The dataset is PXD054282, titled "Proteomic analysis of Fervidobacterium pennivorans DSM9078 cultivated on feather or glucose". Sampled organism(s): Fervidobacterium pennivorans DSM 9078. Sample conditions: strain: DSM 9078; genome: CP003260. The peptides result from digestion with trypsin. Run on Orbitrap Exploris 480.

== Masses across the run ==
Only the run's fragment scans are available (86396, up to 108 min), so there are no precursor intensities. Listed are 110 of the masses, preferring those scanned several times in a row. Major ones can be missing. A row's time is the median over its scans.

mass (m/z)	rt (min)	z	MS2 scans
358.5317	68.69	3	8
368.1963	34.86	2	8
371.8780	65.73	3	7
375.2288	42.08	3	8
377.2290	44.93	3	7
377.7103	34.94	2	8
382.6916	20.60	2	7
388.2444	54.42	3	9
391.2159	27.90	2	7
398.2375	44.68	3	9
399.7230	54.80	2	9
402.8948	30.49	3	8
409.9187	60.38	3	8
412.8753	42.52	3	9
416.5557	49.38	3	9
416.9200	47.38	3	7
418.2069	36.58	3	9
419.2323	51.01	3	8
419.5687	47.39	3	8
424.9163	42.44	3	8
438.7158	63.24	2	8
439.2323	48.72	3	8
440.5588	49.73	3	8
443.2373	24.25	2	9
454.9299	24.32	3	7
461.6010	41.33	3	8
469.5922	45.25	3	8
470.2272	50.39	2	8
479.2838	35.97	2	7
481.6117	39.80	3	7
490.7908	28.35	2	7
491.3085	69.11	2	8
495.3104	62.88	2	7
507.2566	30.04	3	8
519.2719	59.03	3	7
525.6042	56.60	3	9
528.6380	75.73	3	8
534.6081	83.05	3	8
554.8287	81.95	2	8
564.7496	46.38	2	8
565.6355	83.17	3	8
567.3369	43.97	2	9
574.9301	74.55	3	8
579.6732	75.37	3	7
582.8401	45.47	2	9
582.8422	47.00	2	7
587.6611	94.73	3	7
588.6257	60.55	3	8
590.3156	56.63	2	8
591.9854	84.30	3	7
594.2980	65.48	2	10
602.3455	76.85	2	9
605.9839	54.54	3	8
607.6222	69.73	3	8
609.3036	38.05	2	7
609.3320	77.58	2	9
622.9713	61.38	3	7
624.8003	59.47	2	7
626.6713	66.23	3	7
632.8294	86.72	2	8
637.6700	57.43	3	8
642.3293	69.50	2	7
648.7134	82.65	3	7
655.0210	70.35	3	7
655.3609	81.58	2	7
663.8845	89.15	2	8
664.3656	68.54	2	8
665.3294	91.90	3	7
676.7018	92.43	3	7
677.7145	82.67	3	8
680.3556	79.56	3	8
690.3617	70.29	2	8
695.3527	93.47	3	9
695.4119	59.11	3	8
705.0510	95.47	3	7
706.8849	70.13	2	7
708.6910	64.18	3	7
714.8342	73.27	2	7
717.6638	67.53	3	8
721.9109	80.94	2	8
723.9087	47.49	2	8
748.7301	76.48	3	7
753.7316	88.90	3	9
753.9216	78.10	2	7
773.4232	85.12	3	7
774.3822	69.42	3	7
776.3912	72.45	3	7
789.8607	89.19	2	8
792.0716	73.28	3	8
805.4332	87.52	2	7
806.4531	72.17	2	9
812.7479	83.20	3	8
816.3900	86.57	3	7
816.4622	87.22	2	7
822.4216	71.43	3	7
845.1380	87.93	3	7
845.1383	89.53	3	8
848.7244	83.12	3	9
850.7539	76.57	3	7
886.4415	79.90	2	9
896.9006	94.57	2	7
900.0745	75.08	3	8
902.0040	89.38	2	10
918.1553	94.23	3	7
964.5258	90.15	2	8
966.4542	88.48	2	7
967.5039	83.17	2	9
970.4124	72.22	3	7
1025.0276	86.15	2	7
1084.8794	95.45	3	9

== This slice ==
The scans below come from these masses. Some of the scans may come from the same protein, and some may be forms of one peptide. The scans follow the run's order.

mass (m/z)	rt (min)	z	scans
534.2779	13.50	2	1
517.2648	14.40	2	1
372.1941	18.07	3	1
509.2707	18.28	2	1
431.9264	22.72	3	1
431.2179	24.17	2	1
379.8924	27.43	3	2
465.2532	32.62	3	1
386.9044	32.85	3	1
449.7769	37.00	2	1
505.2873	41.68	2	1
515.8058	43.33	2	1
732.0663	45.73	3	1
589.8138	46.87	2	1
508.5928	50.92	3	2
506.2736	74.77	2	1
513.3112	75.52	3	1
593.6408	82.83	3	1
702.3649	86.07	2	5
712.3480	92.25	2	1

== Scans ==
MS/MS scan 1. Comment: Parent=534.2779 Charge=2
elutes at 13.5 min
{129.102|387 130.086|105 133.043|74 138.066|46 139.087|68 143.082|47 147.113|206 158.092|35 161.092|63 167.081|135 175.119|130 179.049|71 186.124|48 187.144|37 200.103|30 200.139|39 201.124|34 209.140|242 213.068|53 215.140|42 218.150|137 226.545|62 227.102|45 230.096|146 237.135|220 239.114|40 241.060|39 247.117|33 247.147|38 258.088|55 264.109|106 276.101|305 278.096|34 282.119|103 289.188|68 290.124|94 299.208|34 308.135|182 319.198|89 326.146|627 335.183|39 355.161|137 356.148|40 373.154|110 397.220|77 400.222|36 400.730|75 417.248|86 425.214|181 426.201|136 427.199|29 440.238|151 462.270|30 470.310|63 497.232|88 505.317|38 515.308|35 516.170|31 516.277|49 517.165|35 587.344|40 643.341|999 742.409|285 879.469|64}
Assignment: STHVPEQAAK (0.99)
Protein: Hydrolase of the HAD superfamily (Ferpe_0296, H9UA94)
Matched peaks:
{129.102|387(y1-18) 130.086|105(y1-17) 133.043|74(?) 138.066|46(?) 139.087|68(?) 143.082|47(internal-AA) 147.113|206(y1) 158.092|35(?) 161.092|63(a2) 167.081|135(?) 175.119|130(?) 179.049|71(?) 186.124|48(?) 187.144|37(?) 200.103|30(internal-QA) 200.139|39(y2-18) 201.124|34(y2-17) 209.140|242(internal-HV-28) 213.068|53(?) 215.140|42(?) 218.150|137(y2) 226.545|62(?) 227.102|45(internal-PE) 230.096|146(?) 237.135|220(internal-HV) 239.114|40(internal-TH) 241.060|39(?) 247.117|33(?) 247.147|38(?) 258.088|55(?) 264.109|106(?) 276.101|305(?) 278.096|34(?) 282.119|103(?) 289.188|68(y3) 290.124|94(?) 299.208|34(?) 308.135|182(b3-18) 319.198|89(?) 326.146|627(b3) 335.183|39(?) 355.161|137(internal-PEQ) 356.148|40(?) 373.154|110(?) 397.220|77(a4) 400.222|36(y4-17) 400.730|75(?) 417.248|86(y4) 425.214|181(b4) 426.201|136(internal-PEQA) 427.199|29(?) 440.238|151(y8^2) 462.270|30(?) 470.310|63(?) 497.232|88(internal-PEQAA) 505.317|38(?) 515.308|35(?) 516.170|31(?) 516.277|49(?) 517.165|35(?) 587.344|40(?) 643.341|999(y6) 742.409|285(y7) 879.469|64(y8)}

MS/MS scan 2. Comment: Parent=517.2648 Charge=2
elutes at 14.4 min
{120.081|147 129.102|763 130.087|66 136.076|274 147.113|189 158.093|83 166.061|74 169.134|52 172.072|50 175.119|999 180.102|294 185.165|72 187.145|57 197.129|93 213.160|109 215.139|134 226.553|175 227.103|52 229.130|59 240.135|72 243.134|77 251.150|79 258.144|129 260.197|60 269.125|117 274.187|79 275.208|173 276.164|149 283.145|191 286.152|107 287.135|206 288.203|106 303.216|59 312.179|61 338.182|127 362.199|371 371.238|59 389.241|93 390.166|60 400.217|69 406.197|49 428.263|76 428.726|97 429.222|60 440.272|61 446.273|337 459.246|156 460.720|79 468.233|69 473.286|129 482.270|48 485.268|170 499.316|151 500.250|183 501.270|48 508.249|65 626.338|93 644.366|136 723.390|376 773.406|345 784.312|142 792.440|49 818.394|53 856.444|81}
Assignment: LM[Oxidation]EGFHKR (0.99)
Protein: Flavoprotein (Ferpe_0432, H9UAM9)
Matched peaks:
{120.081|147(imm. F) 129.102|763(?) 130.087|66(?) 136.076|274(?) 147.113|189(?) 158.093|83(y1-17) 166.061|74(?) 169.134|52(?) 172.072|50(?) 175.119|999(y1) 180.102|294(?) 185.165|72(?) 187.145|57(?) 197.129|93(b2-64) 213.160|109(?) 215.139|134(?) 226.553|175(?) 227.103|52(?) 229.130|59(?) 240.135|72(?) 243.134|77(?) 251.150|79(?) 258.144|129(?) 260.197|60(?) 269.125|117(?) 274.187|79(?) 275.208|173(?) 276.164|149(?) 283.145|191(?) 286.152|107(?) 287.135|206(?) 288.203|106(?) 303.216|59(y2) 312.179|61(?) 338.182|127(?) 362.199|371(?) 371.238|59(?) 389.241|93(?) 390.166|60(b3) 400.217|69(?) 406.197|49(?) 428.263|76(?) 428.726|97(y7-64^2) 429.222|60(?) 440.272|61(y3) 446.273|337(?) 459.246|156(?) 460.720|79(y7^2) 468.233|69(?) 473.286|129(?) 482.270|48(?) 485.268|170(prec-64^2) 499.316|151(?) 500.250|183(?) 501.270|48(?) 508.249|65(?) 626.338|93(?) 644.366|136(y5) 723.390|376(?) 773.406|345(y6) 784.312|142(?) 792.440|49(?) 818.394|53(?) 856.444|81(y7-64)}

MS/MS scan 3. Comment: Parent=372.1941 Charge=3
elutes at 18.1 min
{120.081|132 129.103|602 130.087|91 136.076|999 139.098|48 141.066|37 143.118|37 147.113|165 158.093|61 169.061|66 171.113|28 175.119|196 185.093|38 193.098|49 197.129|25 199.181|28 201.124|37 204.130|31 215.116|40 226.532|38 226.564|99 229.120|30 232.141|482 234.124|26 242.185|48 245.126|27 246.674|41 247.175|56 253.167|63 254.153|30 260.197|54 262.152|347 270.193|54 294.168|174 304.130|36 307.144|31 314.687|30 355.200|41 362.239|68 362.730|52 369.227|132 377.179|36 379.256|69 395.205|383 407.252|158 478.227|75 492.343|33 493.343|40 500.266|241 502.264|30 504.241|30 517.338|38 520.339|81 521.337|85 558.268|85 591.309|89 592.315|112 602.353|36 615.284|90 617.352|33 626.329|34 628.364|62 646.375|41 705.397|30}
Assignment: not identified

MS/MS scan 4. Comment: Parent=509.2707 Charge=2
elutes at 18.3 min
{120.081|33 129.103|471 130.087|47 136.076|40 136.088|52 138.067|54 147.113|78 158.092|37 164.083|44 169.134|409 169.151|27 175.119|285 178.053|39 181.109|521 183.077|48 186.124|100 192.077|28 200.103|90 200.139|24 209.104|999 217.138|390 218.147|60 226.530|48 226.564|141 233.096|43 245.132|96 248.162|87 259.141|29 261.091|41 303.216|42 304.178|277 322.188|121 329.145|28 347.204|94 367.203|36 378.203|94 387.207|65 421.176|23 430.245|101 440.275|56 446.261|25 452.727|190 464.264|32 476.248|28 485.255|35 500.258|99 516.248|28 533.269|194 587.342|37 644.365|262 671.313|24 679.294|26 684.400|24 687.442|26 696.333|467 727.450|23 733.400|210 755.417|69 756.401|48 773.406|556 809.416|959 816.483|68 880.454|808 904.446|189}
Against scan 2, the neutral mass is about 15.99 Da lighter. The peaks in common include that scan's y1, y2, y3, y5 and y6. Shifted by that mass, divided by the ion's charge: that scan's y7^2 to 452.73.
Assignment: LMEGFHKR (0.99)
Protein: Flavoprotein (Ferpe_0432, H9UAM9)
Matched peaks:
{120.081|33(imm. F) 129.103|471(?) 130.087|47(?) 136.076|40(?) 136.088|52(?) 138.067|54(?) 147.113|78(?) 158.092|37(y1-17) 164.083|44(?) 169.134|409(?) 169.151|27(?) 175.119|285(y1) 178.053|39(?) 181.109|521(?) 183.077|48(?) 186.124|100(?) 192.077|28(?) 200.103|90(?) 200.139|24(?) 209.104|999(?) 217.138|390(a2) 218.147|60(?) 226.530|48(?) 226.564|141(?) 233.096|43(?) 245.132|96(b2) 248.162|87(?) 259.141|29(?) 261.091|41(?) 303.216|42(y2) 304.178|277(?) 322.188|121(?) 329.145|28(?) 347.204|94(?) 367.203|36(?) 378.203|94(y6-18^2) 387.207|65(y6^2) 421.176|23(?) 430.245|101(?) 440.275|56(y3) 446.261|25(?) 452.727|190(y7^2) 464.264|32(?) 476.248|28(?) 485.255|35(?) 500.258|99(?) 516.248|28(?) 533.269|194(?) 587.342|37(y4) 644.365|262(y5) 671.313|24(?) 679.294|26(?) 684.400|24(?) 687.442|26(?) 696.333|467(?) 727.450|23(?) 733.400|210(?) 755.417|69(?) 756.401|48(?) 773.406|556(y6) 809.416|959(?) 816.483|68(?) 880.454|808(?) 904.446|189(y7)}
Another precursor seems to contribute: HALYGEATR (2+), giving b2 209.10, b3 322.19, y3 347.20, y4 476.25, b4 485.26, y5 533.27, b6 671.31, y6 696.33, y7 809.42, y8 880.45

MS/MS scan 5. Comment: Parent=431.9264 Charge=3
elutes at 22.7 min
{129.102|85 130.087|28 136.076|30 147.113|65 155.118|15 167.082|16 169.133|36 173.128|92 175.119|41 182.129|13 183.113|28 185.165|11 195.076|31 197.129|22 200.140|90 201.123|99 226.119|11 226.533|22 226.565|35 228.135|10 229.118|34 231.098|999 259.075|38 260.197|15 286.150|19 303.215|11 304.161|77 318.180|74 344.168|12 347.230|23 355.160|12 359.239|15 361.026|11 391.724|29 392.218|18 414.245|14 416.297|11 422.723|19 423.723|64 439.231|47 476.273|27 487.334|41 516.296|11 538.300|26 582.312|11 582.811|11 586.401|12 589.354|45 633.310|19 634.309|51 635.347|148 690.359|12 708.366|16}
Assignment: RYITSSVALRK (0.90)
Protein: Flavoprotein (Ferpe_0432, H9UAM9)
Matched peaks:
{129.102|85(y1-18) 130.087|28(y1-17) 136.076|30(imm. Y) 147.113|65(y1) 155.118|15(?) 167.082|16(?) 169.133|36(?) 173.128|92(?) 175.119|41(?) 182.129|13(?) 183.113|28(?) 185.165|11(?) 195.076|31(?) 197.129|22(?) 200.140|90(y3-17^2) 201.123|99(?) 226.119|11(?) 226.533|22(?) 226.565|35(?) 228.135|10(?) 229.118|34(?) 231.098|999(?) 259.075|38(?) 260.197|15(?) 286.150|19(?) 303.215|11(y2) 304.161|77(?) 318.180|74(?) 344.168|12(?) 347.230|23(?) 355.160|12(?) 359.239|15(?) 361.026|11(?) 391.724|29(?) 392.218|18(?) 414.245|14(?) 416.297|11(y3) 422.723|19(?) 423.723|64(?) 439.231|47(?) 476.273|27(?) 487.334|41(y4) 516.296|11(b4-18) 538.300|26(?) 582.312|11(?) 582.811|11(?) 586.401|12(y5) 589.354|45(?) 633.310|19(?) 634.309|51(?) 635.347|148(?) 690.359|12(b6-18) 708.366|16(b6)}

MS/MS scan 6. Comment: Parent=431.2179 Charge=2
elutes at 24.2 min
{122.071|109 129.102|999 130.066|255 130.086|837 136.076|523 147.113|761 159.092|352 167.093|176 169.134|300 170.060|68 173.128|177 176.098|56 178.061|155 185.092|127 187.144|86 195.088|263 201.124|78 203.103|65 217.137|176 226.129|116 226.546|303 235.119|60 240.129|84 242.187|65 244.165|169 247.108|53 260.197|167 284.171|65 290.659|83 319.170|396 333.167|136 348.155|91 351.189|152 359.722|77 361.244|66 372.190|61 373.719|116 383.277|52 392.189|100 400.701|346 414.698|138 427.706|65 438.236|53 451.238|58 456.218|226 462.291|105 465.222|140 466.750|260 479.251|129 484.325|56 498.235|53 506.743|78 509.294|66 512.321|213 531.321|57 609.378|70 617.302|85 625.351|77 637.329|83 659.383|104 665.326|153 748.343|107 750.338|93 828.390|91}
Relative to scan 4, this peptide measures about 156.11 Da lighter. Shifted by that mass: scan 4's y2 to 147.11 (y1 here), y3 to 284.17 (y2 here), y6 to 617.30 (y5 here), y7 to 748.34 (y6 here).
Assignment: LMEGFHK (0.50) / other (0.50)
Protein: Flavoprotein (Ferpe_0432, H9UAM9), if the peptide is right
Matched peaks:
{122.071|109(?) 129.102|999(y1-18) 130.066|255(?) 130.086|837(y1-17) 136.076|523(?) 147.113|761(y1) 159.092|352(?) 167.093|176(?) 169.134|300(?) 170.060|68(?) 173.128|177(?) 176.098|56(?) 178.061|155(?) 185.092|127(?) 187.144|86(?) 195.088|263(?) 201.124|78(?) 203.103|65(?) 217.137|176(a2) 226.129|116(?) 226.546|303(?) 235.119|60(?) 240.129|84(?) 242.187|65(?) 244.165|169(?) 247.108|53(?) 260.197|167(?) 284.171|65(y2) 290.659|83(?) 319.170|396(?) 333.167|136(?) 348.155|91(?) 351.189|152(?) 359.722|77(?) 361.244|66(?) 372.190|61(?) 373.719|116(?) 383.277|52(?) 392.189|100(?) 400.701|346(?) 414.698|138(?) 427.706|65(?) 438.236|53(?) 451.238|58(?) 456.218|226(?) 462.291|105(?) 465.222|140(?) 466.750|260(?) 479.251|129(?) 484.325|56(?) 498.235|53(?) 506.743|78(?) 509.294|66(?) 512.321|213(?) 531.321|57(?) 609.378|70(?) 617.302|85(y5) 625.351|77(?) 637.329|83(?) 659.383|104(?) 665.326|153(?) 748.343|107(y6) 750.338|93(?) 828.390|91(?)}
Another precursor seems to contribute: GHRQWYTTIK (3+), giving b2 195.09, y2 260.20, b3 351.19, y3 361.24, y4 462.29, y5 625.35, b5 665.33, b6 828.39

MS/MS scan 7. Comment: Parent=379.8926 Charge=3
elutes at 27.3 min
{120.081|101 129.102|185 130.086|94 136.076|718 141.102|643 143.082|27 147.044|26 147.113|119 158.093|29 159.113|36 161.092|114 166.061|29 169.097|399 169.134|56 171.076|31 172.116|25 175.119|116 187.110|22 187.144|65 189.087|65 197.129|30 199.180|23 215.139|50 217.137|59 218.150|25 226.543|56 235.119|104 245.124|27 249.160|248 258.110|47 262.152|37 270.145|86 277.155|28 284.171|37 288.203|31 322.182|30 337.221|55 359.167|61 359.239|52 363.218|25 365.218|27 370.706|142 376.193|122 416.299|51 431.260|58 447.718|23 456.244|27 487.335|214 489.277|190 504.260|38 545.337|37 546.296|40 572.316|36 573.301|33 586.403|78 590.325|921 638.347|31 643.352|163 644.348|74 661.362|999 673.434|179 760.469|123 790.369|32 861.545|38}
Against scan 5, the neutral mass is about 156.10 Da lighter. Recurring here: that scan's y1, y3, y4 and y5.
Assignment: YITSSVALRK (0.99)
Protein: Flavoprotein (Ferpe_0432, H9UAM9)
Matched peaks:
{120.081|101(?) 129.102|185(y1-18) 130.086|94(y1-17) 136.076|718(imm. Y) 141.102|643(?) 143.082|27(?) 147.044|26(?) 147.113|119(y1) 158.093|29(?) 159.113|36(?) 161.092|114(?) 166.061|29(?) 169.097|399(?) 169.134|56(?) 171.076|31(?) 172.116|25(?) 175.119|116(?) 187.110|22(?) 187.144|65(?) 189.087|65(?) 197.129|30(?) 199.180|23(?) 215.139|50(?) 217.137|59(?) 218.150|25(?) 226.543|56(?) 235.119|104(?) 245.124|27(?) 249.160|248(a2) 258.110|47(?) 262.152|37(?) 270.145|86(?) 277.155|28(b2) 284.171|37(?) 288.203|31(?) 322.182|30(?) 337.221|55(y6^2) 359.167|61(?) 359.239|52(?) 363.218|25(?) 365.218|27(?) 370.706|142(?) 376.193|122(?) 416.299|51(y3) 431.260|58(y8^2) 447.718|23(?) 456.244|27(?) 487.335|214(y4) 489.277|190(?) 504.260|38(?) 545.337|37(?) 546.296|40(?) 572.316|36(?) 573.301|33(?) 586.403|78(y5) 590.325|921(?) 638.347|31(?) 643.352|163(?) 644.348|74(?) 661.362|999(?) 673.434|179(y6) 760.469|123(y7) 790.369|32(?) 861.545|38(?)}

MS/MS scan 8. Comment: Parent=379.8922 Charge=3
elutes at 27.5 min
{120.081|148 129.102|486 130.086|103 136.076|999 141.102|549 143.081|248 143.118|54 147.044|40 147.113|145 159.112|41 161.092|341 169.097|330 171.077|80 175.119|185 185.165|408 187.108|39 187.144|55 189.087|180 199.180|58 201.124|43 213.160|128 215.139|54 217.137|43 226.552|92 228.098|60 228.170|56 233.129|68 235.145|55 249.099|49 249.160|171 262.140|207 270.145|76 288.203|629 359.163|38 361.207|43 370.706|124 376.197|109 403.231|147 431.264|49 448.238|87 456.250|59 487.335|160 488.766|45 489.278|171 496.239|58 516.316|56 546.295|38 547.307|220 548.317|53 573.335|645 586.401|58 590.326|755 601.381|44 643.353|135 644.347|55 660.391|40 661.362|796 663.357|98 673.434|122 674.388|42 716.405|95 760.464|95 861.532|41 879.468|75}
Same precursor as scan 7 and at about the same time. Recurring here: scan 7's y1, y4, y5, y6, y7 and y8^2.
Assignment: YITSSVALRK (0.99)
Protein: Flavoprotein (Ferpe_0432, H9UAM9)
Matched peaks:
{120.081|148(?) 129.102|486(y1-18) 130.086|103(y1-17) 136.076|999(imm. Y) 141.102|549(?) 143.081|248(?) 143.118|54(?) 147.044|40(?) 147.113|145(y1) 159.112|41(?) 161.092|341(?) 169.097|330(?) 171.077|80(?) 175.119|185(?) 185.165|408(?) 187.108|39(?) 187.144|55(?) 189.087|180(?) 199.180|58(?) 201.124|43(?) 213.160|128(?) 215.139|54(?) 217.137|43(?) 226.552|92(?) 228.098|60(?) 228.170|56(?) 233.129|68(?) 235.145|55(?) 249.099|49(?) 249.160|171(a2) 262.140|207(?) 270.145|76(?) 288.203|629(?) 359.163|38(?) 361.207|43(?) 370.706|124(?) 376.197|109(?) 403.231|147(?) 431.264|49(y8^2) 448.238|87(?) 456.250|59(?) 487.335|160(y4) 488.766|45(?) 489.278|171(?) 496.239|58(?) 516.316|56(?) 546.295|38(?) 547.307|220(?) 548.317|53(?) 573.335|645(?) 586.401|58(y5) 590.326|755(?) 601.381|44(?) 643.353|135(?) 644.347|55(?) 660.391|40(?) 661.362|796(?) 663.357|98(?) 673.434|122(y6) 674.388|42(?) 716.405|95(?) 760.464|95(y7) 861.532|41(y8) 879.468|75(?)}

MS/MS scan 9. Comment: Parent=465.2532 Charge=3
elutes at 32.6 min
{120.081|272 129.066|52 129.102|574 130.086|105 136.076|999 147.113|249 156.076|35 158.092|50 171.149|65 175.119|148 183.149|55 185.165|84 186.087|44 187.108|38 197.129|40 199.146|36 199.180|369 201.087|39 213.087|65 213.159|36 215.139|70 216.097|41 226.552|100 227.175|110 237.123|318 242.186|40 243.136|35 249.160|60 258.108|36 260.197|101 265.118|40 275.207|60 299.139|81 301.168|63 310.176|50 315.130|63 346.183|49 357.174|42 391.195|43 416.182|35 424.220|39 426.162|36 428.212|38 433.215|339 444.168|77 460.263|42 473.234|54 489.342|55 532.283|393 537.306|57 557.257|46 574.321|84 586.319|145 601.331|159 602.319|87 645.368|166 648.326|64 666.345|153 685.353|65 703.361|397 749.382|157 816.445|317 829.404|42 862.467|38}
Assignment: SKGAEIYIVSNGR (0.99)
Protein: Hydrolase of the HAD superfamily (Ferpe_0296, H9UA94)
Matched peaks:
{120.081|272(?) 129.066|52(?) 129.102|574(?) 130.086|105(?) 136.076|999(imm. Y) 147.113|249(?) 156.076|35(?) 158.092|50(y1-17) 171.149|65(?) 175.119|148(y1) 183.149|55(?) 185.165|84(?) 186.087|44(?) 187.108|38(?) 197.129|40(?) 199.146|36(?) 199.180|369(?) 201.087|39(?) 213.087|65(?) 213.159|36(?) 215.139|70(?) 216.097|41(?) 226.552|100(?) 227.175|110(?) 237.123|318(b5^2) 242.186|40(?) 243.136|35(?) 249.160|60(?) 258.108|36(internal-GAE) 260.197|101(?) 265.118|40(?) 275.207|60(?) 299.139|81(?) 301.168|63(?) 310.176|50(?) 315.130|63(?) 346.183|49(y3) 357.174|42(?) 391.195|43(?) 416.182|35(?) 424.220|39(?) 426.162|36(?) 428.212|38(?) 433.215|339(y4) 444.168|77(?) 460.263|42(?) 473.234|54(b5) 489.342|55(?) 532.283|393(y5) 537.306|57(?) 557.257|46(?) 574.321|84(?) 586.319|145(b6) 601.331|159(?) 602.319|87(?) 645.368|166(y6) 648.326|64(?) 666.345|153(?) 685.353|65(?) 703.361|397(?) 749.382|157(b7) 816.445|317(?) 829.404|42(?) 862.467|38(b8)}

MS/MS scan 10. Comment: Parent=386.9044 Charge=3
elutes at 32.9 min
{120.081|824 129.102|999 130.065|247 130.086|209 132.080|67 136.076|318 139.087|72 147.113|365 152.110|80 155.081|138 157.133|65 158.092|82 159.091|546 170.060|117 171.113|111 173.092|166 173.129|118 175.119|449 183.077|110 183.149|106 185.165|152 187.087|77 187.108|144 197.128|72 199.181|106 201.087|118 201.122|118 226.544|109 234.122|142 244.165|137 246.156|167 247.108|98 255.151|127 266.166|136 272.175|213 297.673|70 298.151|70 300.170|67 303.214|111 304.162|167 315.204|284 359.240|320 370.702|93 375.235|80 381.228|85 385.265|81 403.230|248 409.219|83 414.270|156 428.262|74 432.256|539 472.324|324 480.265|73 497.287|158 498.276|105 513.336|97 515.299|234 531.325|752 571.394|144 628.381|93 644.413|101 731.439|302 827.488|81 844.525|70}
Assignment: KWLSIVERK (0.99)
Protein: Flavoprotein (Ferpe_0432, H9UAM9)
Matched peaks:
{120.081|824(?) 129.102|999(y1-18) 130.065|247(?) 130.086|209(y1-17) 132.080|67(?) 136.076|318(?) 139.087|72(?) 147.113|365(y1) 152.110|80(y2^2) 155.081|138(?) 157.133|65(?) 158.092|82(b2^2) 159.091|546(imm. W) 170.060|117(?) 171.113|111(?) 173.092|166(?) 173.129|118(?) 175.119|449(?) 183.077|110(?) 183.149|106(?) 185.165|152(?) 187.087|77(?) 187.108|144(?) 197.128|72(?) 199.181|106(?) 201.087|118(?) 201.122|118(?) 226.544|109(?) 234.122|142(?) 244.165|137(?) 246.156|167(?) 247.108|98(?) 255.151|127(?) 266.166|136(y4^2) 272.175|213(?) 297.673|70(?) 298.151|70(?) 300.170|67(?) 303.214|111(y2) 304.162|167(?) 315.204|284(?) 359.240|320(?) 370.702|93(?) 375.235|80(?) 381.228|85(prec-17^3) 385.265|81(?) 403.230|248(?) 409.219|83(?) 414.270|156(?) 428.262|74(b3) 432.256|539(y3) 472.324|324(?) 480.265|73(?) 497.287|158(b4-18) 498.276|105(?) 513.336|97(?) 515.299|234(b4) 531.325|752(y4) 571.394|144(?) 628.381|93(b5) 644.413|101(y5) 731.439|302(y6) 827.488|81(?) 844.525|70(y7)}

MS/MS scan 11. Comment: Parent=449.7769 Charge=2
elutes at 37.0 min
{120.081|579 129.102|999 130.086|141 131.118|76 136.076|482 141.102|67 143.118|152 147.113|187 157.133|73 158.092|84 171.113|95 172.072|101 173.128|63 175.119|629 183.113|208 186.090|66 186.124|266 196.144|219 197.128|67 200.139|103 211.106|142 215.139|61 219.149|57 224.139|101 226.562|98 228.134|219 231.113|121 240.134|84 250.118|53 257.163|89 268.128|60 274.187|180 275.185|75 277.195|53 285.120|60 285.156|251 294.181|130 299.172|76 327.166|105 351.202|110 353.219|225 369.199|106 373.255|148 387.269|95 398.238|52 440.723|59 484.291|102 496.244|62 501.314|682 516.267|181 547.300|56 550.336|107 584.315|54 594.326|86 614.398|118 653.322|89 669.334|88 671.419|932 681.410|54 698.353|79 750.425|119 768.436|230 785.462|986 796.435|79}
Assignment: LGNLKPTR (0.95)
Protein: NAD-dependent epimerase/dehydratase family protein (ENT78_01240, A0A7V4KBI7)
Matched peaks:
{120.081|579(?) 129.102|999(?) 130.086|141(?) 131.118|76(?) 136.076|482(?) 141.102|67(?) 143.118|152(a2) 147.113|187(?) 157.133|73(?) 158.092|84(y1-17) 171.113|95(b2) 172.072|101(?) 173.128|63(?) 175.119|629(y1) 183.113|208(?) 186.090|66(?) 186.124|266(?) 196.144|219(?) 197.128|67(?) 200.139|103(?) 211.106|142(?) 215.139|61(?) 219.149|57(?) 224.139|101(?) 226.562|98(?) 228.134|219(?) 231.113|121(?) 240.134|84(?) 250.118|53(?) 257.163|89(a3) 268.128|60(b3-17) 274.187|180(?) 275.185|75(?) 277.195|53(?) 285.120|60(?) 285.156|251(b3) 294.181|130(?) 299.172|76(?) 327.166|105(?) 351.202|110(?) 353.219|225(?) 369.199|106(?) 373.255|148(?) 387.269|95(?) 398.238|52(b4) 440.723|59(?) 484.291|102(y4-17) 496.244|62(?) 501.314|682(y4) 516.267|181(?) 547.300|56(?) 550.336|107(?) 584.315|54(?) 594.326|86(?) 614.398|118(y5) 653.322|89(?) 669.334|88(?) 671.419|932(?) 681.410|54(?) 698.353|79(?) 750.425|119(?) 768.436|230(y7-17) 785.462|986(y7) 796.435|79(?)}

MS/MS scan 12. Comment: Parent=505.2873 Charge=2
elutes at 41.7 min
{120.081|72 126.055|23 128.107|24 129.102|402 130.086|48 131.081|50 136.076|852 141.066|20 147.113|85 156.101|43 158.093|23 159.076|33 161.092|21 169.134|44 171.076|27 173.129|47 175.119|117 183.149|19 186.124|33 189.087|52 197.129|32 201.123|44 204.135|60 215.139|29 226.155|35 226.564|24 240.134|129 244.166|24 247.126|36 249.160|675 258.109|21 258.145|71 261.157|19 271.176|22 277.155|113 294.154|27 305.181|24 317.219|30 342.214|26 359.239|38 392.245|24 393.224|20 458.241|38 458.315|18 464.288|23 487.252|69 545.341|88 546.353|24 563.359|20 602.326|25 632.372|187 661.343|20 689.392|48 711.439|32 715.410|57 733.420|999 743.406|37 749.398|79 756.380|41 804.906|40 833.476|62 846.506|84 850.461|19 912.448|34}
Relative to scan 8, the neutral mass is about 128.09 Da lighter. Moved by the same mass: scan 8's y4 to 359.24 (y3 here), y6 to 545.34 (y5 here), y7 to 632.37 (y6 here), y8 to 733.42 (y7 here).
Assignment: YITSSVALR (0.99)
Protein: Flavoprotein (Ferpe_0432, H9UAM9)
Matched peaks:
{120.081|72(?) 126.055|23(?) 128.107|24(?) 129.102|402(?) 130.086|48(?) 131.081|50(?) 136.076|852(imm. Y) 141.066|20(?) 147.113|85(?) 156.101|43(?) 158.093|23(y1-17) 159.076|33(?) 161.092|21(internal-TS-28) 169.134|44(?) 171.076|27(internal-TS-18) 173.129|47(?) 175.119|117(y1) 183.149|19(?) 186.124|33(?) 189.087|52(internal-TS) 197.129|32(internal-IT-18) 201.123|44(?) 204.135|60(?) 215.139|29(internal-IT) 226.155|35(?) 226.564|24(?) 240.134|129(internal-SVA-18) 244.166|24(?) 247.126|36(?) 249.160|675(a2) 258.109|21(?) 258.145|71(internal-SVA) 261.157|19(?) 271.176|22(y2-17) 277.155|113(b2) 294.154|27(?) 305.181|24(?) 317.219|30(?) 342.214|26(y3-17) 359.239|38(y3) 392.245|24(?) 393.224|20(?) 458.241|38(?) 458.315|18(?) 464.288|23(?) 487.252|69(?) 545.341|88(y5) 546.353|24(?) 563.359|20(?) 602.326|25(?) 632.372|187(y6) 661.343|20(?) 689.392|48(?) 711.439|32(?) 715.410|57(y7-18) 733.420|999(y7) 743.406|37(?) 749.398|79(?) 756.380|41(?) 804.906|40(?) 833.476|62(?) 846.506|84(y8) 850.461|19(?) 912.448|34(?)}

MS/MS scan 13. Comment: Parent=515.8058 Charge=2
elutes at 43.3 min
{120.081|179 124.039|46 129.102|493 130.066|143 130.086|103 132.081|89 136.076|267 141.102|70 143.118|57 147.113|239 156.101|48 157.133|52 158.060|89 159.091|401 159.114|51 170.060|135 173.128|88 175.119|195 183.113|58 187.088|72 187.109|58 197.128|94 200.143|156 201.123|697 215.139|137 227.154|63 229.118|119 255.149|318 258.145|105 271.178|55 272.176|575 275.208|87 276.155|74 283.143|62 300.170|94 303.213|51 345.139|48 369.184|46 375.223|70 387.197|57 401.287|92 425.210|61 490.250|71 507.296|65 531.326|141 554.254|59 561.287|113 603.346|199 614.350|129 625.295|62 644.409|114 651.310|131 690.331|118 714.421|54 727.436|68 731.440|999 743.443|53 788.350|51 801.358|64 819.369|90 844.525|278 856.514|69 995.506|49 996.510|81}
Compared with scan 10, this peptide measures about 128.09 Da lighter. Shared peaks include scan 10's y1, y2, y4, y5, y6 and y7. Shifted by that mass: scan 10's b3 to 300.17 (b2 here).
Assignment: WLSIVERK (0.99)
Protein: Flavoprotein (Ferpe_0432, H9UAM9)
Matched peaks:
{120.081|179(?) 124.039|46(?) 129.102|493(y1-18) 130.066|143(?) 130.086|103(y1-17) 132.081|89(?) 136.076|267(?) 141.102|70(?) 143.118|57(?) 147.113|239(y1) 156.101|48(?) 157.133|52(?) 158.060|89(?) 159.091|401(imm. W) 159.114|51(?) 170.060|135(?) 173.128|88(?) 175.119|195(?) 183.113|58(?) 187.088|72(?) 187.109|58(?) 197.128|94(?) 200.143|156(?) 201.123|697(?) 215.139|137(?) 227.154|63(?) 229.118|119(?) 255.149|318(?) 258.145|105(?) 271.178|55(?) 272.176|575(a2) 275.208|87(?) 276.155|74(?) 283.143|62(?) 300.170|94(b2) 303.213|51(y2) 345.139|48(?) 369.184|46(?) 375.223|70(?) 387.197|57(?) 401.287|92(?) 425.210|61(?) 490.250|71(?) 507.296|65(prec-17^2) 531.326|141(y4) 554.254|59(?) 561.287|113(?) 603.346|199(?) 614.350|129(?) 625.295|62(?) 644.409|114(y5) 651.310|131(?) 690.331|118(?) 714.421|54(y6-17) 727.436|68(?) 731.440|999(y6) 743.443|53(?) 788.350|51(?) 801.358|64(?) 819.369|90(?) 844.525|278(y7) 856.514|69(?) 995.506|49(?) 996.510|81(?)}
Another precursor seems to contribute: KIEVSGLEEADVEK (3+), giving y2 276.16, y3 375.22, y4 490.25, y5 561.29, b6 614.35, y6 690.33, b7 727.44, y7 819.37

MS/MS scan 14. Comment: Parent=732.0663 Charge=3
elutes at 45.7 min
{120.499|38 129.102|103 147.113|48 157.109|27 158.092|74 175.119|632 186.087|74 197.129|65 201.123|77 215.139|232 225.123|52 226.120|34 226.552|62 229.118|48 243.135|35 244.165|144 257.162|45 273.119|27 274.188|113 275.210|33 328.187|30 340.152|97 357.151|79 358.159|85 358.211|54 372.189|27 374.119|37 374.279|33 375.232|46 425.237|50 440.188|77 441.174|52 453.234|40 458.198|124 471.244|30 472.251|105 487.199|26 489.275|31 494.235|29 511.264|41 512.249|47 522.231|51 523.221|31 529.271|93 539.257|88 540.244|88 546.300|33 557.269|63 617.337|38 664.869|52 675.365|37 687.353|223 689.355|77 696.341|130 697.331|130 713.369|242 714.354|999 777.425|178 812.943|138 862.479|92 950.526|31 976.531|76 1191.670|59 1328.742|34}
Assignment: EIDIVAPQHGAIFKGEDVKK (0.99)
Protein: Flavoprotein (Ferpe_0432, H9UAM9)
Matched peaks:
{120.499|38(?) 129.102|103(y1-18) 147.113|48(y1) 157.109|27(?) 158.092|74(?) 175.119|632(?) 186.087|74(?) 197.129|65(?) 201.123|77(?) 215.139|232(a2) 225.123|52(b2-18) 226.120|34(?) 226.552|62(?) 229.118|48(?) 243.135|35(b2) 244.165|144(?) 257.162|45(?) 273.119|27(?) 274.188|113(?) 275.210|33(y2) 328.187|30(internal-DIV) 340.152|97(b3-18) 357.151|79(?) 358.159|85(b3) 358.211|54(?) 372.189|27(?) 374.119|37(?) 374.279|33(y3) 375.232|46(?) 425.237|50(?) 440.188|77(?) 441.174|52(?) 453.234|40(b4-18) 458.198|124(?) 471.244|30(b4) 472.251|105(?) 487.199|26(?) 489.275|31(?) 494.235|29(?) 511.264|41(?) 512.249|47(?) 522.231|51(?) 523.221|31(?) 529.271|93(?) 539.257|88(?) 540.244|88(?) 546.300|33(?) 557.269|63(?) 617.337|38(?) 664.869|52(y12^2) 675.365|37(y6) 687.353|223(b13-18^2) 689.355|77(?) 696.341|130(?) 697.331|130(?) 713.369|242(?) 714.354|999(?) 777.425|178(y14^2) 812.943|138(y15^2) 862.479|92(y16^2) 950.526|31(y8) 976.531|76(y18^2) 1191.670|59(y11) 1328.742|34(y12)}

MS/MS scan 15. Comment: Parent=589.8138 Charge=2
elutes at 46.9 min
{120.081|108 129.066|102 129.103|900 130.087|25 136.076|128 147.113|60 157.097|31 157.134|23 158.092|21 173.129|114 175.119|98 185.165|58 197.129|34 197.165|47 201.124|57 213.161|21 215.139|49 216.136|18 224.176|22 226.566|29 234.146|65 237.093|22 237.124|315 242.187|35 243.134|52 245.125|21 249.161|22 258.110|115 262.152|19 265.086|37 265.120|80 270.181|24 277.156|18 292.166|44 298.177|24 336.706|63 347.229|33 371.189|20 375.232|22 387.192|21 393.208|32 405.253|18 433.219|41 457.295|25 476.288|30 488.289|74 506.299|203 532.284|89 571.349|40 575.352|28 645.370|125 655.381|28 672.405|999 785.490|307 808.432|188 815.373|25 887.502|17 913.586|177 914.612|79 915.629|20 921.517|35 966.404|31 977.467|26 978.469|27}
Against scan 9, this peptide measures about 215.12 Da lighter. The peaks in common include that scan's y1, y4, y5 and y6. Moved by the same mass: that scan's b5 to 258.11 (b3 here), b6 to 371.19 (b4 here).
Assignment: GAEIYIVSNGR (0.99)
Protein: Hydrolase of the HAD superfamily (Ferpe_0296, H9UA94)
Matched peaks:
{120.081|108(?) 129.066|102(b2) 129.103|900(?) 130.087|25(?) 136.076|128(imm. Y) 147.113|60(?) 157.097|31(?) 157.134|23(?) 158.092|21(y1-17) 173.129|114(?) 175.119|98(y1) 185.165|58(?) 197.129|34(?) 197.165|47(?) 201.124|57(?) 213.161|21(?) 215.139|49(?) 216.136|18(?) 224.176|22(?) 226.566|29(?) 234.146|65(?) 237.093|22(?) 237.124|315(?) 242.187|35(?) 243.134|52(?) 245.125|21(?) 249.161|22(?) 258.110|115(b3) 262.152|19(?) 265.086|37(?) 265.120|80(?) 270.181|24(?) 277.156|18(?) 292.166|44(?) 298.177|24(?) 336.706|63(?) 347.229|33(?) 371.189|20(b4) 375.232|22(?) 387.192|21(?) 393.208|32(?) 405.253|18(?) 433.219|41(y4) 457.295|25(?) 476.288|30(?) 488.289|74(?) 506.299|203(?) 532.284|89(y5) 571.349|40(?) 575.352|28(?) 645.370|125(y6) 655.381|28(?) 672.405|999(?) 785.490|307(?) 808.432|188(y7) 815.373|25(?) 887.502|17(?) 913.586|177(?) 914.612|79(?) 915.629|20(?) 921.517|35(y8) 966.404|31(?) 977.467|26(?) 978.469|27(?)}

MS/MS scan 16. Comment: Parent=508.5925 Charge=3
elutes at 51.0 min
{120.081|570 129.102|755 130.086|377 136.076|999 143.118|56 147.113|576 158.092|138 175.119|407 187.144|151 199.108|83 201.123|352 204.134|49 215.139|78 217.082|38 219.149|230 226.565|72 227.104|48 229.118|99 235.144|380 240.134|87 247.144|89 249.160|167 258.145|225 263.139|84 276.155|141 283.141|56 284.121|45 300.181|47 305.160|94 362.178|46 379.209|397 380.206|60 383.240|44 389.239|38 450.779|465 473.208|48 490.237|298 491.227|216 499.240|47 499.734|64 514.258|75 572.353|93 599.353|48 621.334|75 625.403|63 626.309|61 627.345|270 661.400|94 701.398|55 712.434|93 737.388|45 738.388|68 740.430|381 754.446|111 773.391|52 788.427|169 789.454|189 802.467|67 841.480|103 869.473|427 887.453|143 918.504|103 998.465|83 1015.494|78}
Assignment: YVFVQNFNEHVK (0.99)
Protein: Flavoprotein (Ferpe_0432, H9UAM9)
Matched peaks:
{120.081|570(imm. F) 129.102|755(y1-18) 130.086|377(y1-17) 136.076|999(imm. Y) 143.118|56(?) 147.113|576(y1) 158.092|138(?) 175.119|407(?) 187.144|151(?) 199.108|83(?) 201.123|352(?) 204.134|49(?) 215.139|78(?) 217.082|38(?) 219.149|230(?) 226.565|72(?) 227.104|48(?) 229.118|99(?) 235.144|380(a2) 240.134|87(?) 247.144|89(?) 249.160|167(?) 258.145|225(?) 263.139|84(b2) 276.155|141(?) 283.141|56(?) 284.121|45(?) 300.181|47(?) 305.160|94(?) 362.178|46(?) 379.209|397(?) 380.206|60(?) 383.240|44(y3) 389.239|38(?) 450.779|465(?) 473.208|48(?) 490.237|298(?) 491.227|216(?) 499.240|47(?) 499.734|64(y8-17^2) 514.258|75(?) 572.353|93(?) 599.353|48(?) 621.334|75(?) 625.403|63(?) 626.309|61(?) 627.345|270(?) 661.400|94(?) 701.398|55(?) 712.434|93(?) 737.388|45(?) 738.388|68(?) 740.430|381(?) 754.446|111(?) 773.391|52(y6) 788.427|169(?) 789.454|189(?) 802.467|67(?) 841.480|103(?) 869.473|427(?) 887.453|143(?) 918.504|103(?) 998.465|83(y8-17) 1015.494|78(y8)}
Another precursor seems to contribute: DIREILEK (2+), giving b2 229.12, y2 276.16, y3 389.24, b4 514.26, b5 627.35, b6 740.43, b7 869.47

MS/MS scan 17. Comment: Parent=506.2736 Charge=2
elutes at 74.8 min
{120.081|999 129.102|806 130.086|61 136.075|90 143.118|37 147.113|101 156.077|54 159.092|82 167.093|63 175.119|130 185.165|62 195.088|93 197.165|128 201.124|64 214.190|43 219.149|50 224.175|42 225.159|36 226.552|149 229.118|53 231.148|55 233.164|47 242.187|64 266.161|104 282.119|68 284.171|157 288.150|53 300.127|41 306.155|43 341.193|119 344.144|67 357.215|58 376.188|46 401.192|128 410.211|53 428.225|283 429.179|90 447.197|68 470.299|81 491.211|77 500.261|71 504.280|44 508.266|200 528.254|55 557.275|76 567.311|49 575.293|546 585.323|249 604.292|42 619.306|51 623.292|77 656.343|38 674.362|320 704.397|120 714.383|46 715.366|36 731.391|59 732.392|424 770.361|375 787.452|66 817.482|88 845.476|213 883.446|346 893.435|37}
Assignment: KLFDWFR (0.99)
Protein: Flavoprotein (Ferpe_0432, H9UAM9)
Matched peaks:
{120.081|999(imm. F) 129.102|806(?) 130.086|61(?) 136.075|90(?) 143.118|37(?) 147.113|101(?) 156.077|54(?) 159.092|82(imm. W) 167.093|63(?) 175.119|130(y1) 185.165|62(?) 195.088|93(?) 197.165|128(?) 201.124|64(?) 214.190|43(a2) 219.149|50(?) 224.175|42(b2-18) 225.159|36(b2-17) 226.552|149(?) 229.118|53(?) 231.148|55(?) 233.164|47(?) 242.187|64(b2) 266.161|104(?) 282.119|68(?) 284.171|157(?) 288.150|53(?) 300.127|41(?) 306.155|43(?) 341.193|119(?) 344.144|67(?) 357.215|58(?) 376.188|46(internal-LFD) 401.192|128(?) 410.211|53(b6-18^2) 428.225|283(?) 429.179|90(?) 447.197|68(?) 470.299|81(?) 491.211|77(?) 500.261|71(?) 504.280|44(b4) 508.266|200(y3) 528.254|55(?) 557.275|76(?) 567.311|49(?) 575.293|546(?) 585.323|249(?) 604.292|42(?) 619.306|51(?) 623.292|77(y4) 656.343|38(?) 674.362|320(?) 704.397|120(?) 714.383|46(?) 715.366|36(?) 731.391|59(?) 732.392|424(?) 770.361|375(y5) 787.452|66(?) 817.482|88(?) 845.476|213(?) 883.446|346(y6) 893.435|37(?)}
Another precursor seems to contribute: KLDIDFLVFSGHK (3+), giving y1 147.11, y2 284.17, y3 341.19, b3 357.22, y4 428.23, b4 470.30, y5 575.29, b5 585.32, y6 674.36, b6 732.39, b7 845.48

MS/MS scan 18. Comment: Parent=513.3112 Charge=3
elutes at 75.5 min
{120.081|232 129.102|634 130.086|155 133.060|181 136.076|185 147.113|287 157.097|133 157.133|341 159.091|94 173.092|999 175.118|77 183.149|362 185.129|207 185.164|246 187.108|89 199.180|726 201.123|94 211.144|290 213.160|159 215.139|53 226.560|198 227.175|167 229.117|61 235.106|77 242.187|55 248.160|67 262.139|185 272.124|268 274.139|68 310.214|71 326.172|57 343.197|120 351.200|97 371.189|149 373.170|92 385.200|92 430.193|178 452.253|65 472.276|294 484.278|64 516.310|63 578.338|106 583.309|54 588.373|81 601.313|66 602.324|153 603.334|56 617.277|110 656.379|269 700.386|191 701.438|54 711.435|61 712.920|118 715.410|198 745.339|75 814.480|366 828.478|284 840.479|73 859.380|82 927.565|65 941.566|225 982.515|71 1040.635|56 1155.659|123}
Assignment: LLGVDVIKVEPLDK (0.50) / LLGVDVIKVEPIDK (0.50)
The I/L forms fit the peaks equally well.
Protein: Hydrolase of the HAD superfamily (Ferpe_0296, H9UA94)
Matched peaks, taking the likeliest candidate:
{120.081|232(?) 129.102|634(y1-18) 130.086|155(y1-17) 133.060|181(?) 136.076|185(?) 147.113|287(y1) 157.097|133(?) 157.133|341(?) 159.091|94(?) 173.092|999(?) 175.118|77(?) 183.149|362(?) 185.129|207(?) 185.164|246(?) 187.108|89(?) 199.180|726(a2) 201.123|94(?) 211.144|290(?) 213.160|159(?) 215.139|53(?) 226.560|198(?) 227.175|167(b2) 229.117|61(?) 235.106|77(?) 242.187|55(?) 248.160|67(?) 262.139|185(y2) 272.124|268(internal-GVD) 274.139|68(?) 310.214|71(?) 326.172|57(internal-VEP) 343.197|120(?) 351.200|97(?) 371.189|149(internal-GVDV) 373.170|92(?) 385.200|92(?) 430.193|178(?) 452.253|65(?) 472.276|294(y4) 484.278|64(?) 516.310|63(?) 578.338|106(y10^2) 583.309|54(y5-18) 588.373|81(?) 601.313|66(y5) 602.324|153(?) 603.334|56(?) 617.277|110(?) 656.379|269(y12^2) 700.386|191(y6) 701.438|54(?) 711.435|61(?) 712.920|118(y13^2) 715.410|198(?) 745.339|75(?) 814.480|366(?) 828.478|284(y7) 840.479|73(?) 859.380|82(?) 927.565|65(?) 941.566|225(y8) 982.515|71(?) 1040.635|56(y9) 1155.659|123(y10)}

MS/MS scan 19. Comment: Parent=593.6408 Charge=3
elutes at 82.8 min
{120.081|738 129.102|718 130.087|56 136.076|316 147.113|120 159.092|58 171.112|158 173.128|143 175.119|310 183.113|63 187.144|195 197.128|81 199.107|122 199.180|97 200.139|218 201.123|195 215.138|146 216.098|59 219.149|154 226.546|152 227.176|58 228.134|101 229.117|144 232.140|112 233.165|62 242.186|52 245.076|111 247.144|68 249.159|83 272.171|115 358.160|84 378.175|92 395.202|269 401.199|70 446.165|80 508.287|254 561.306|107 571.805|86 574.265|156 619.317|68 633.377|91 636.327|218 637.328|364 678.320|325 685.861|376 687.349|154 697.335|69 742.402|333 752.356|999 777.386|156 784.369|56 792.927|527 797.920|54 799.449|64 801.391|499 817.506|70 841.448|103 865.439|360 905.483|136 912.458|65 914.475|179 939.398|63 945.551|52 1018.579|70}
Assignment: NLKC[Carbamidomethyl]GIDIIDEIYGR (0.99)
Protein: Flavoprotein (Ferpe_0432, H9UAM9)
Matched peaks:
{120.081|738(?) 129.102|718(?) 130.087|56(?) 136.076|316(imm. Y) 147.113|120(?) 159.092|58(?) 171.112|158(?) 173.128|143(?) 175.119|310(y1) 183.113|63(?) 187.144|195(?) 197.128|81(?) 199.107|122(?) 199.180|97(?) 200.139|218(a2) 201.123|195(?) 215.138|146(?) 216.098|59(?) 219.149|154(?) 226.546|152(?) 227.176|58(?) 228.134|101(b2) 229.117|144(?) 232.140|112(y2) 233.165|62(?) 242.186|52(?) 245.076|111(?) 247.144|68(?) 249.159|83(?) 272.171|115(?) 358.160|84(internal-IDE) 378.175|92(y3-17) 395.202|269(y3) 401.199|70(b7^2) 446.165|80(?) 508.287|254(y4) 561.306|107(?) 571.805|86(?) 574.265|156(?) 619.317|68(y5-18) 633.377|91(?) 636.327|218(?) 637.328|364(y5) 678.320|325(?) 685.861|376(?) 687.349|154(?) 697.335|69(?) 742.402|333(?) 752.356|999(y6) 777.386|156(?) 784.369|56(b7-17) 792.927|527(?) 797.920|54(?) 799.449|64(?) 801.391|499(b7) 817.506|70(?) 841.448|103(?) 865.439|360(y7) 905.483|136(?) 912.458|65(?) 914.475|179(b8) 939.398|63(?) 945.551|52(?) 1018.579|70(?)}

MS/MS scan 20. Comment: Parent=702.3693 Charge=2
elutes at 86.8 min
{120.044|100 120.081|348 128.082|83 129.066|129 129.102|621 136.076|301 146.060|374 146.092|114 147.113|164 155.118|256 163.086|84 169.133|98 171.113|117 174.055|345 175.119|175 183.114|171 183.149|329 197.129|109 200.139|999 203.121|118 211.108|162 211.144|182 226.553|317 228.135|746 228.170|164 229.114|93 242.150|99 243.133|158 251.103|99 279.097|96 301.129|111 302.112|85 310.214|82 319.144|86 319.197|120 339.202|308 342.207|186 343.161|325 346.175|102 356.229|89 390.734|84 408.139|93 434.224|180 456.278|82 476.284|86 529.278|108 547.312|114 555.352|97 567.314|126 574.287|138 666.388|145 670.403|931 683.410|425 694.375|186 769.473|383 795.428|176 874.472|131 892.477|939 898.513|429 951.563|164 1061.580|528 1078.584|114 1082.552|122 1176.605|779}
Assignment: NLDYEVPVIWR (0.99)
Protein: Hydrolase of the HAD superfamily (Ferpe_0296, H9UA94)
Matched peaks:
{120.044|100(?) 120.081|348(?) 128.082|83(?) 129.066|129(?) 129.102|621(?) 136.076|301(imm. Y) 146.060|374(?) 146.092|114(?) 147.113|164(?) 155.118|256(?) 163.086|84(?) 169.133|98(?) 171.113|117(?) 174.055|345(?) 175.119|175(y1) 183.114|171(?) 183.149|329(?) 197.129|109(?) 200.139|999(a2) 203.121|118(?) 211.108|162(b2-17) 211.144|182(?) 226.553|317(?) 228.135|746(b2) 228.170|164(?) 229.114|93(?) 242.150|99(?) 243.133|158(?) 251.103|99(?) 279.097|96(?) 301.129|111(?) 302.112|85(?) 310.214|82(internal-PVI) 319.144|86(?) 319.197|120(?) 339.202|308(?) 342.207|186(?) 343.161|325(b3) 346.175|102(?) 356.229|89(?) 390.734|84(?) 408.139|93(internal-DYE) 434.224|180(?) 456.278|82(?) 476.284|86(?) 529.278|108(?) 547.312|114(?) 555.352|97(?) 567.314|126(?) 574.287|138(?) 666.388|145(?) 670.403|931(y5) 683.410|425(?) 694.375|186(?) 769.473|383(y6) 795.428|176(?) 874.472|131(?) 892.477|939(?) 898.513|429(y7) 951.563|164(?) 1061.580|528(y8) 1078.584|114(?) 1082.552|122(?) 1176.605|779(y9)}

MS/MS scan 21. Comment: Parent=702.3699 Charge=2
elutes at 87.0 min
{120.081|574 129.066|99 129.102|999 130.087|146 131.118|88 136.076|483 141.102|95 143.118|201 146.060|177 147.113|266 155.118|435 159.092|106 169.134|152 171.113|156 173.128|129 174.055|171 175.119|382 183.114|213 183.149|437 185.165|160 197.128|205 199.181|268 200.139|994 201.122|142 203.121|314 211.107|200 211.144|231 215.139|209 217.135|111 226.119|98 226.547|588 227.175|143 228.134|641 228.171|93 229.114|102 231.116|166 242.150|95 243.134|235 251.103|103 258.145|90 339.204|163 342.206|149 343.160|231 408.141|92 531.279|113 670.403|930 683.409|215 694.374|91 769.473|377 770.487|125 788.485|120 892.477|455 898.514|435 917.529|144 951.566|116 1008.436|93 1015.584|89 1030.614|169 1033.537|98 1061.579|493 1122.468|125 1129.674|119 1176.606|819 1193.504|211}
Same precursor as scan 20 and at about the same time. The peaks in common include scan 20's b2, b3, y1, y5, y6, y7, y8 and y9.
Assignment: NLDYEVPVIWR (0.99)
Protein: Hydrolase of the HAD superfamily (Ferpe_0296, H9UA94)
Matched peaks:
{120.081|574(?) 129.066|99(?) 129.102|999(?) 130.087|146(?) 131.118|88(?) 136.076|483(imm. Y) 141.102|95(?) 143.118|201(?) 146.060|177(?) 147.113|266(?) 155.118|435(?) 159.092|106(imm. W) 169.134|152(?) 171.113|156(?) 173.128|129(?) 174.055|171(?) 175.119|382(y1) 183.114|213(?) 183.149|437(?) 185.165|160(?) 197.128|205(?) 199.181|268(?) 200.139|994(a2) 201.122|142(?) 203.121|314(?) 211.107|200(b2-17) 211.144|231(?) 215.139|209(?) 217.135|111(?) 226.119|98(?) 226.547|588(?) 227.175|143(?) 228.134|641(b2) 228.171|93(?) 229.114|102(?) 231.116|166(?) 242.150|95(?) 243.134|235(?) 251.103|103(?) 258.145|90(?) 339.204|163(?) 342.206|149(?) 343.160|231(b3) 408.141|92(internal-DYE) 531.279|113(?) 670.403|930(y5) 683.409|215(?) 694.374|91(?) 769.473|377(y6) 770.487|125(?) 788.485|120(?) 892.477|455(?) 898.514|435(y7) 917.529|144(?) 951.566|116(?) 1008.436|93(?) 1015.584|89(?) 1030.614|169(?) 1033.537|98(?) 1061.579|493(y8) 1122.468|125(?) 1129.674|119(?) 1176.606|819(y9) 1193.504|211(?)}

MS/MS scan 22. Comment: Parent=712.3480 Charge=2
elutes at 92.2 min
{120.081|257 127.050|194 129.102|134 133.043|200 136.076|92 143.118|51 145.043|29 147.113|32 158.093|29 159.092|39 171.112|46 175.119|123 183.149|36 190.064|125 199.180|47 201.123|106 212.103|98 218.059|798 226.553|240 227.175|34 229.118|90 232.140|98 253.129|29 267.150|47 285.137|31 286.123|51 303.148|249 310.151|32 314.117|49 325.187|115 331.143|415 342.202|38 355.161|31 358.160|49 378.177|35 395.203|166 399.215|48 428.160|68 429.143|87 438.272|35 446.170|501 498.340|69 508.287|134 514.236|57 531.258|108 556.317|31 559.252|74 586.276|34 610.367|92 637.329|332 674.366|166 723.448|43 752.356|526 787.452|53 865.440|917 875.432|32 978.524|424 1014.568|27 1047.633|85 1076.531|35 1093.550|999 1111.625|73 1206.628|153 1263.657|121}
Against scan 19, the neutral mass is about 355.22 Da lighter. Shared peaks include scan 19's y1, y2, y3, y4, y5, y6 and y7. Shifted by that mass: that scan's b7 to 446.17 (b4 here), b8 to 559.25 (b5 here).
Assignment: C[Carbamidomethyl]GIDIIDEIYGR (0.99)
Protein: Flavoprotein (Ferpe_0432, H9UAM9)
Matched peaks:
{120.081|257(?) 127.050|194(?) 129.102|134(?) 133.043|200(a1) 136.076|92(imm. Y) 143.118|51(internal-GI-28) 145.043|29(?) 147.113|32(?) 158.093|29(y1-17) 159.092|39(?) 171.112|46(internal-GI) 175.119|123(y1) 183.149|36(?) 190.064|125(a2) 199.180|47(internal-II-28) 201.123|106(?) 212.103|98(?) 218.059|798(b2) 226.553|240(?) 227.175|34(internal-II) 229.118|90(internal-ID) 232.140|98(y2) 253.129|29(?) 267.150|47(?) 285.137|31(?) 286.123|51(?) 303.148|249(a3) 310.151|32(?) 314.117|49(?) 325.187|115(?) 331.143|415(b3) 342.202|38(internal-IDI) 355.161|31(?) 358.160|49(internal-IDE) 378.177|35(y3-17) 395.203|166(y3) 399.215|48(?) 428.160|68(b4-18) 429.143|87(?) 438.272|35(?) 446.170|501(b4) 498.340|69(?) 508.287|134(y4) 514.236|57(?) 531.258|108(a5) 556.317|31(?) 559.252|74(b5) 586.276|34(?) 610.367|92(?) 637.329|332(y5) 674.366|166(?) 723.448|43(?) 752.356|526(y6) 787.452|53(?) 865.440|917(y7) 875.432|32(?) 978.524|424(y8) 1014.568|27(?) 1047.633|85(?) 1076.531|35(y9-17) 1093.550|999(y9) 1111.625|73(?) 1206.628|153(y10) 1263.657|121(y11)}
Another precursor seems to contribute: ISIPNILPAIAM[Oxidation]R (2+), giving b2 201.12, y6 674.37, y7 787.45, y9 1014.57, y10 1111.63

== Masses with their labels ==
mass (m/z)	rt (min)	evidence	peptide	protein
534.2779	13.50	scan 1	STHVPEQAAK	Hydrolase of the HAD superfamily (H9UA94)
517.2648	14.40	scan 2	LM[Oxidation]EGFHKR	Flavoprotein (H9UAM9)
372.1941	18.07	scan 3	not assigned	-
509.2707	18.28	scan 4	LMEGFHKR	Flavoprotein (H9UAM9)
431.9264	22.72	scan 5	RYITSSVALRK	Flavoprotein (H9UAM9)
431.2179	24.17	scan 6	LMEGFHK (uncertain)	Flavoprotein (H9UAM9), if the peptide is right
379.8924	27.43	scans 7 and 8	YITSSVALRK	Flavoprotein (H9UAM9)
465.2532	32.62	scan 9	SKGAEIYIVSNGR	Hydrolase of the HAD superfamily (H9UA94)
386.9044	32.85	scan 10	KWLSIVERK	Flavoprotein (H9UAM9)
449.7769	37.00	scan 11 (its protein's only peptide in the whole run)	LGNLKPTR	NAD-dependent epimerase/dehydratase family protein (A0A7V4KBI7) (rests on one peptide)
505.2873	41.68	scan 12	YITSSVALR	Flavoprotein (H9UAM9)
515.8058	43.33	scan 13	WLSIVERK	Flavoprotein (H9UAM9)
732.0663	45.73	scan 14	EIDIVAPQHGAIFKGEDVKK	Flavoprotein (H9UAM9)
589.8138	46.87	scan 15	GAEIYIVSNGR	Hydrolase of the HAD superfamily (H9UA94)
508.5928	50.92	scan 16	YVFVQNFNEHVK	Flavoprotein (H9UAM9)
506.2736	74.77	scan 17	KLFDWFR	Flavoprotein (H9UAM9)
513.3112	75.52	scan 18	LLGVDVIKVEPLDK (I or L uncertain)	Hydrolase of the HAD superfamily (H9UA94)
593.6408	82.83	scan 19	NLKC[Carbamidomethyl]GIDIIDEIYGR	Flavoprotein (H9UAM9)
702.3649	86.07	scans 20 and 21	NLDYEVPVIWR	Hydrolase of the HAD superfamily (H9UA94)
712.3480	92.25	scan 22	C[Carbamidomethyl]GIDIIDEIYGR	Flavoprotein (H9UAM9)

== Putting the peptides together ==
- Scans 1, 9, 15, 18, 20 and 21: 5 peptides of Hydrolase of the HAD superfamily (Ferpe_0296, H9UA94). These scans cover residues 39-48, 55-67, 70-80 and 119-132 of its 156 residues.
- Scans 2, 4, 5, 7, 8, 10, 12, 13, 14, 16, 17, 19 and 22: 11 peptides of Flavoprotein (Ferpe_0432, H9UAM9). These scans cover residues 181-259 of its 259 residues. Scan 6 may belong here too.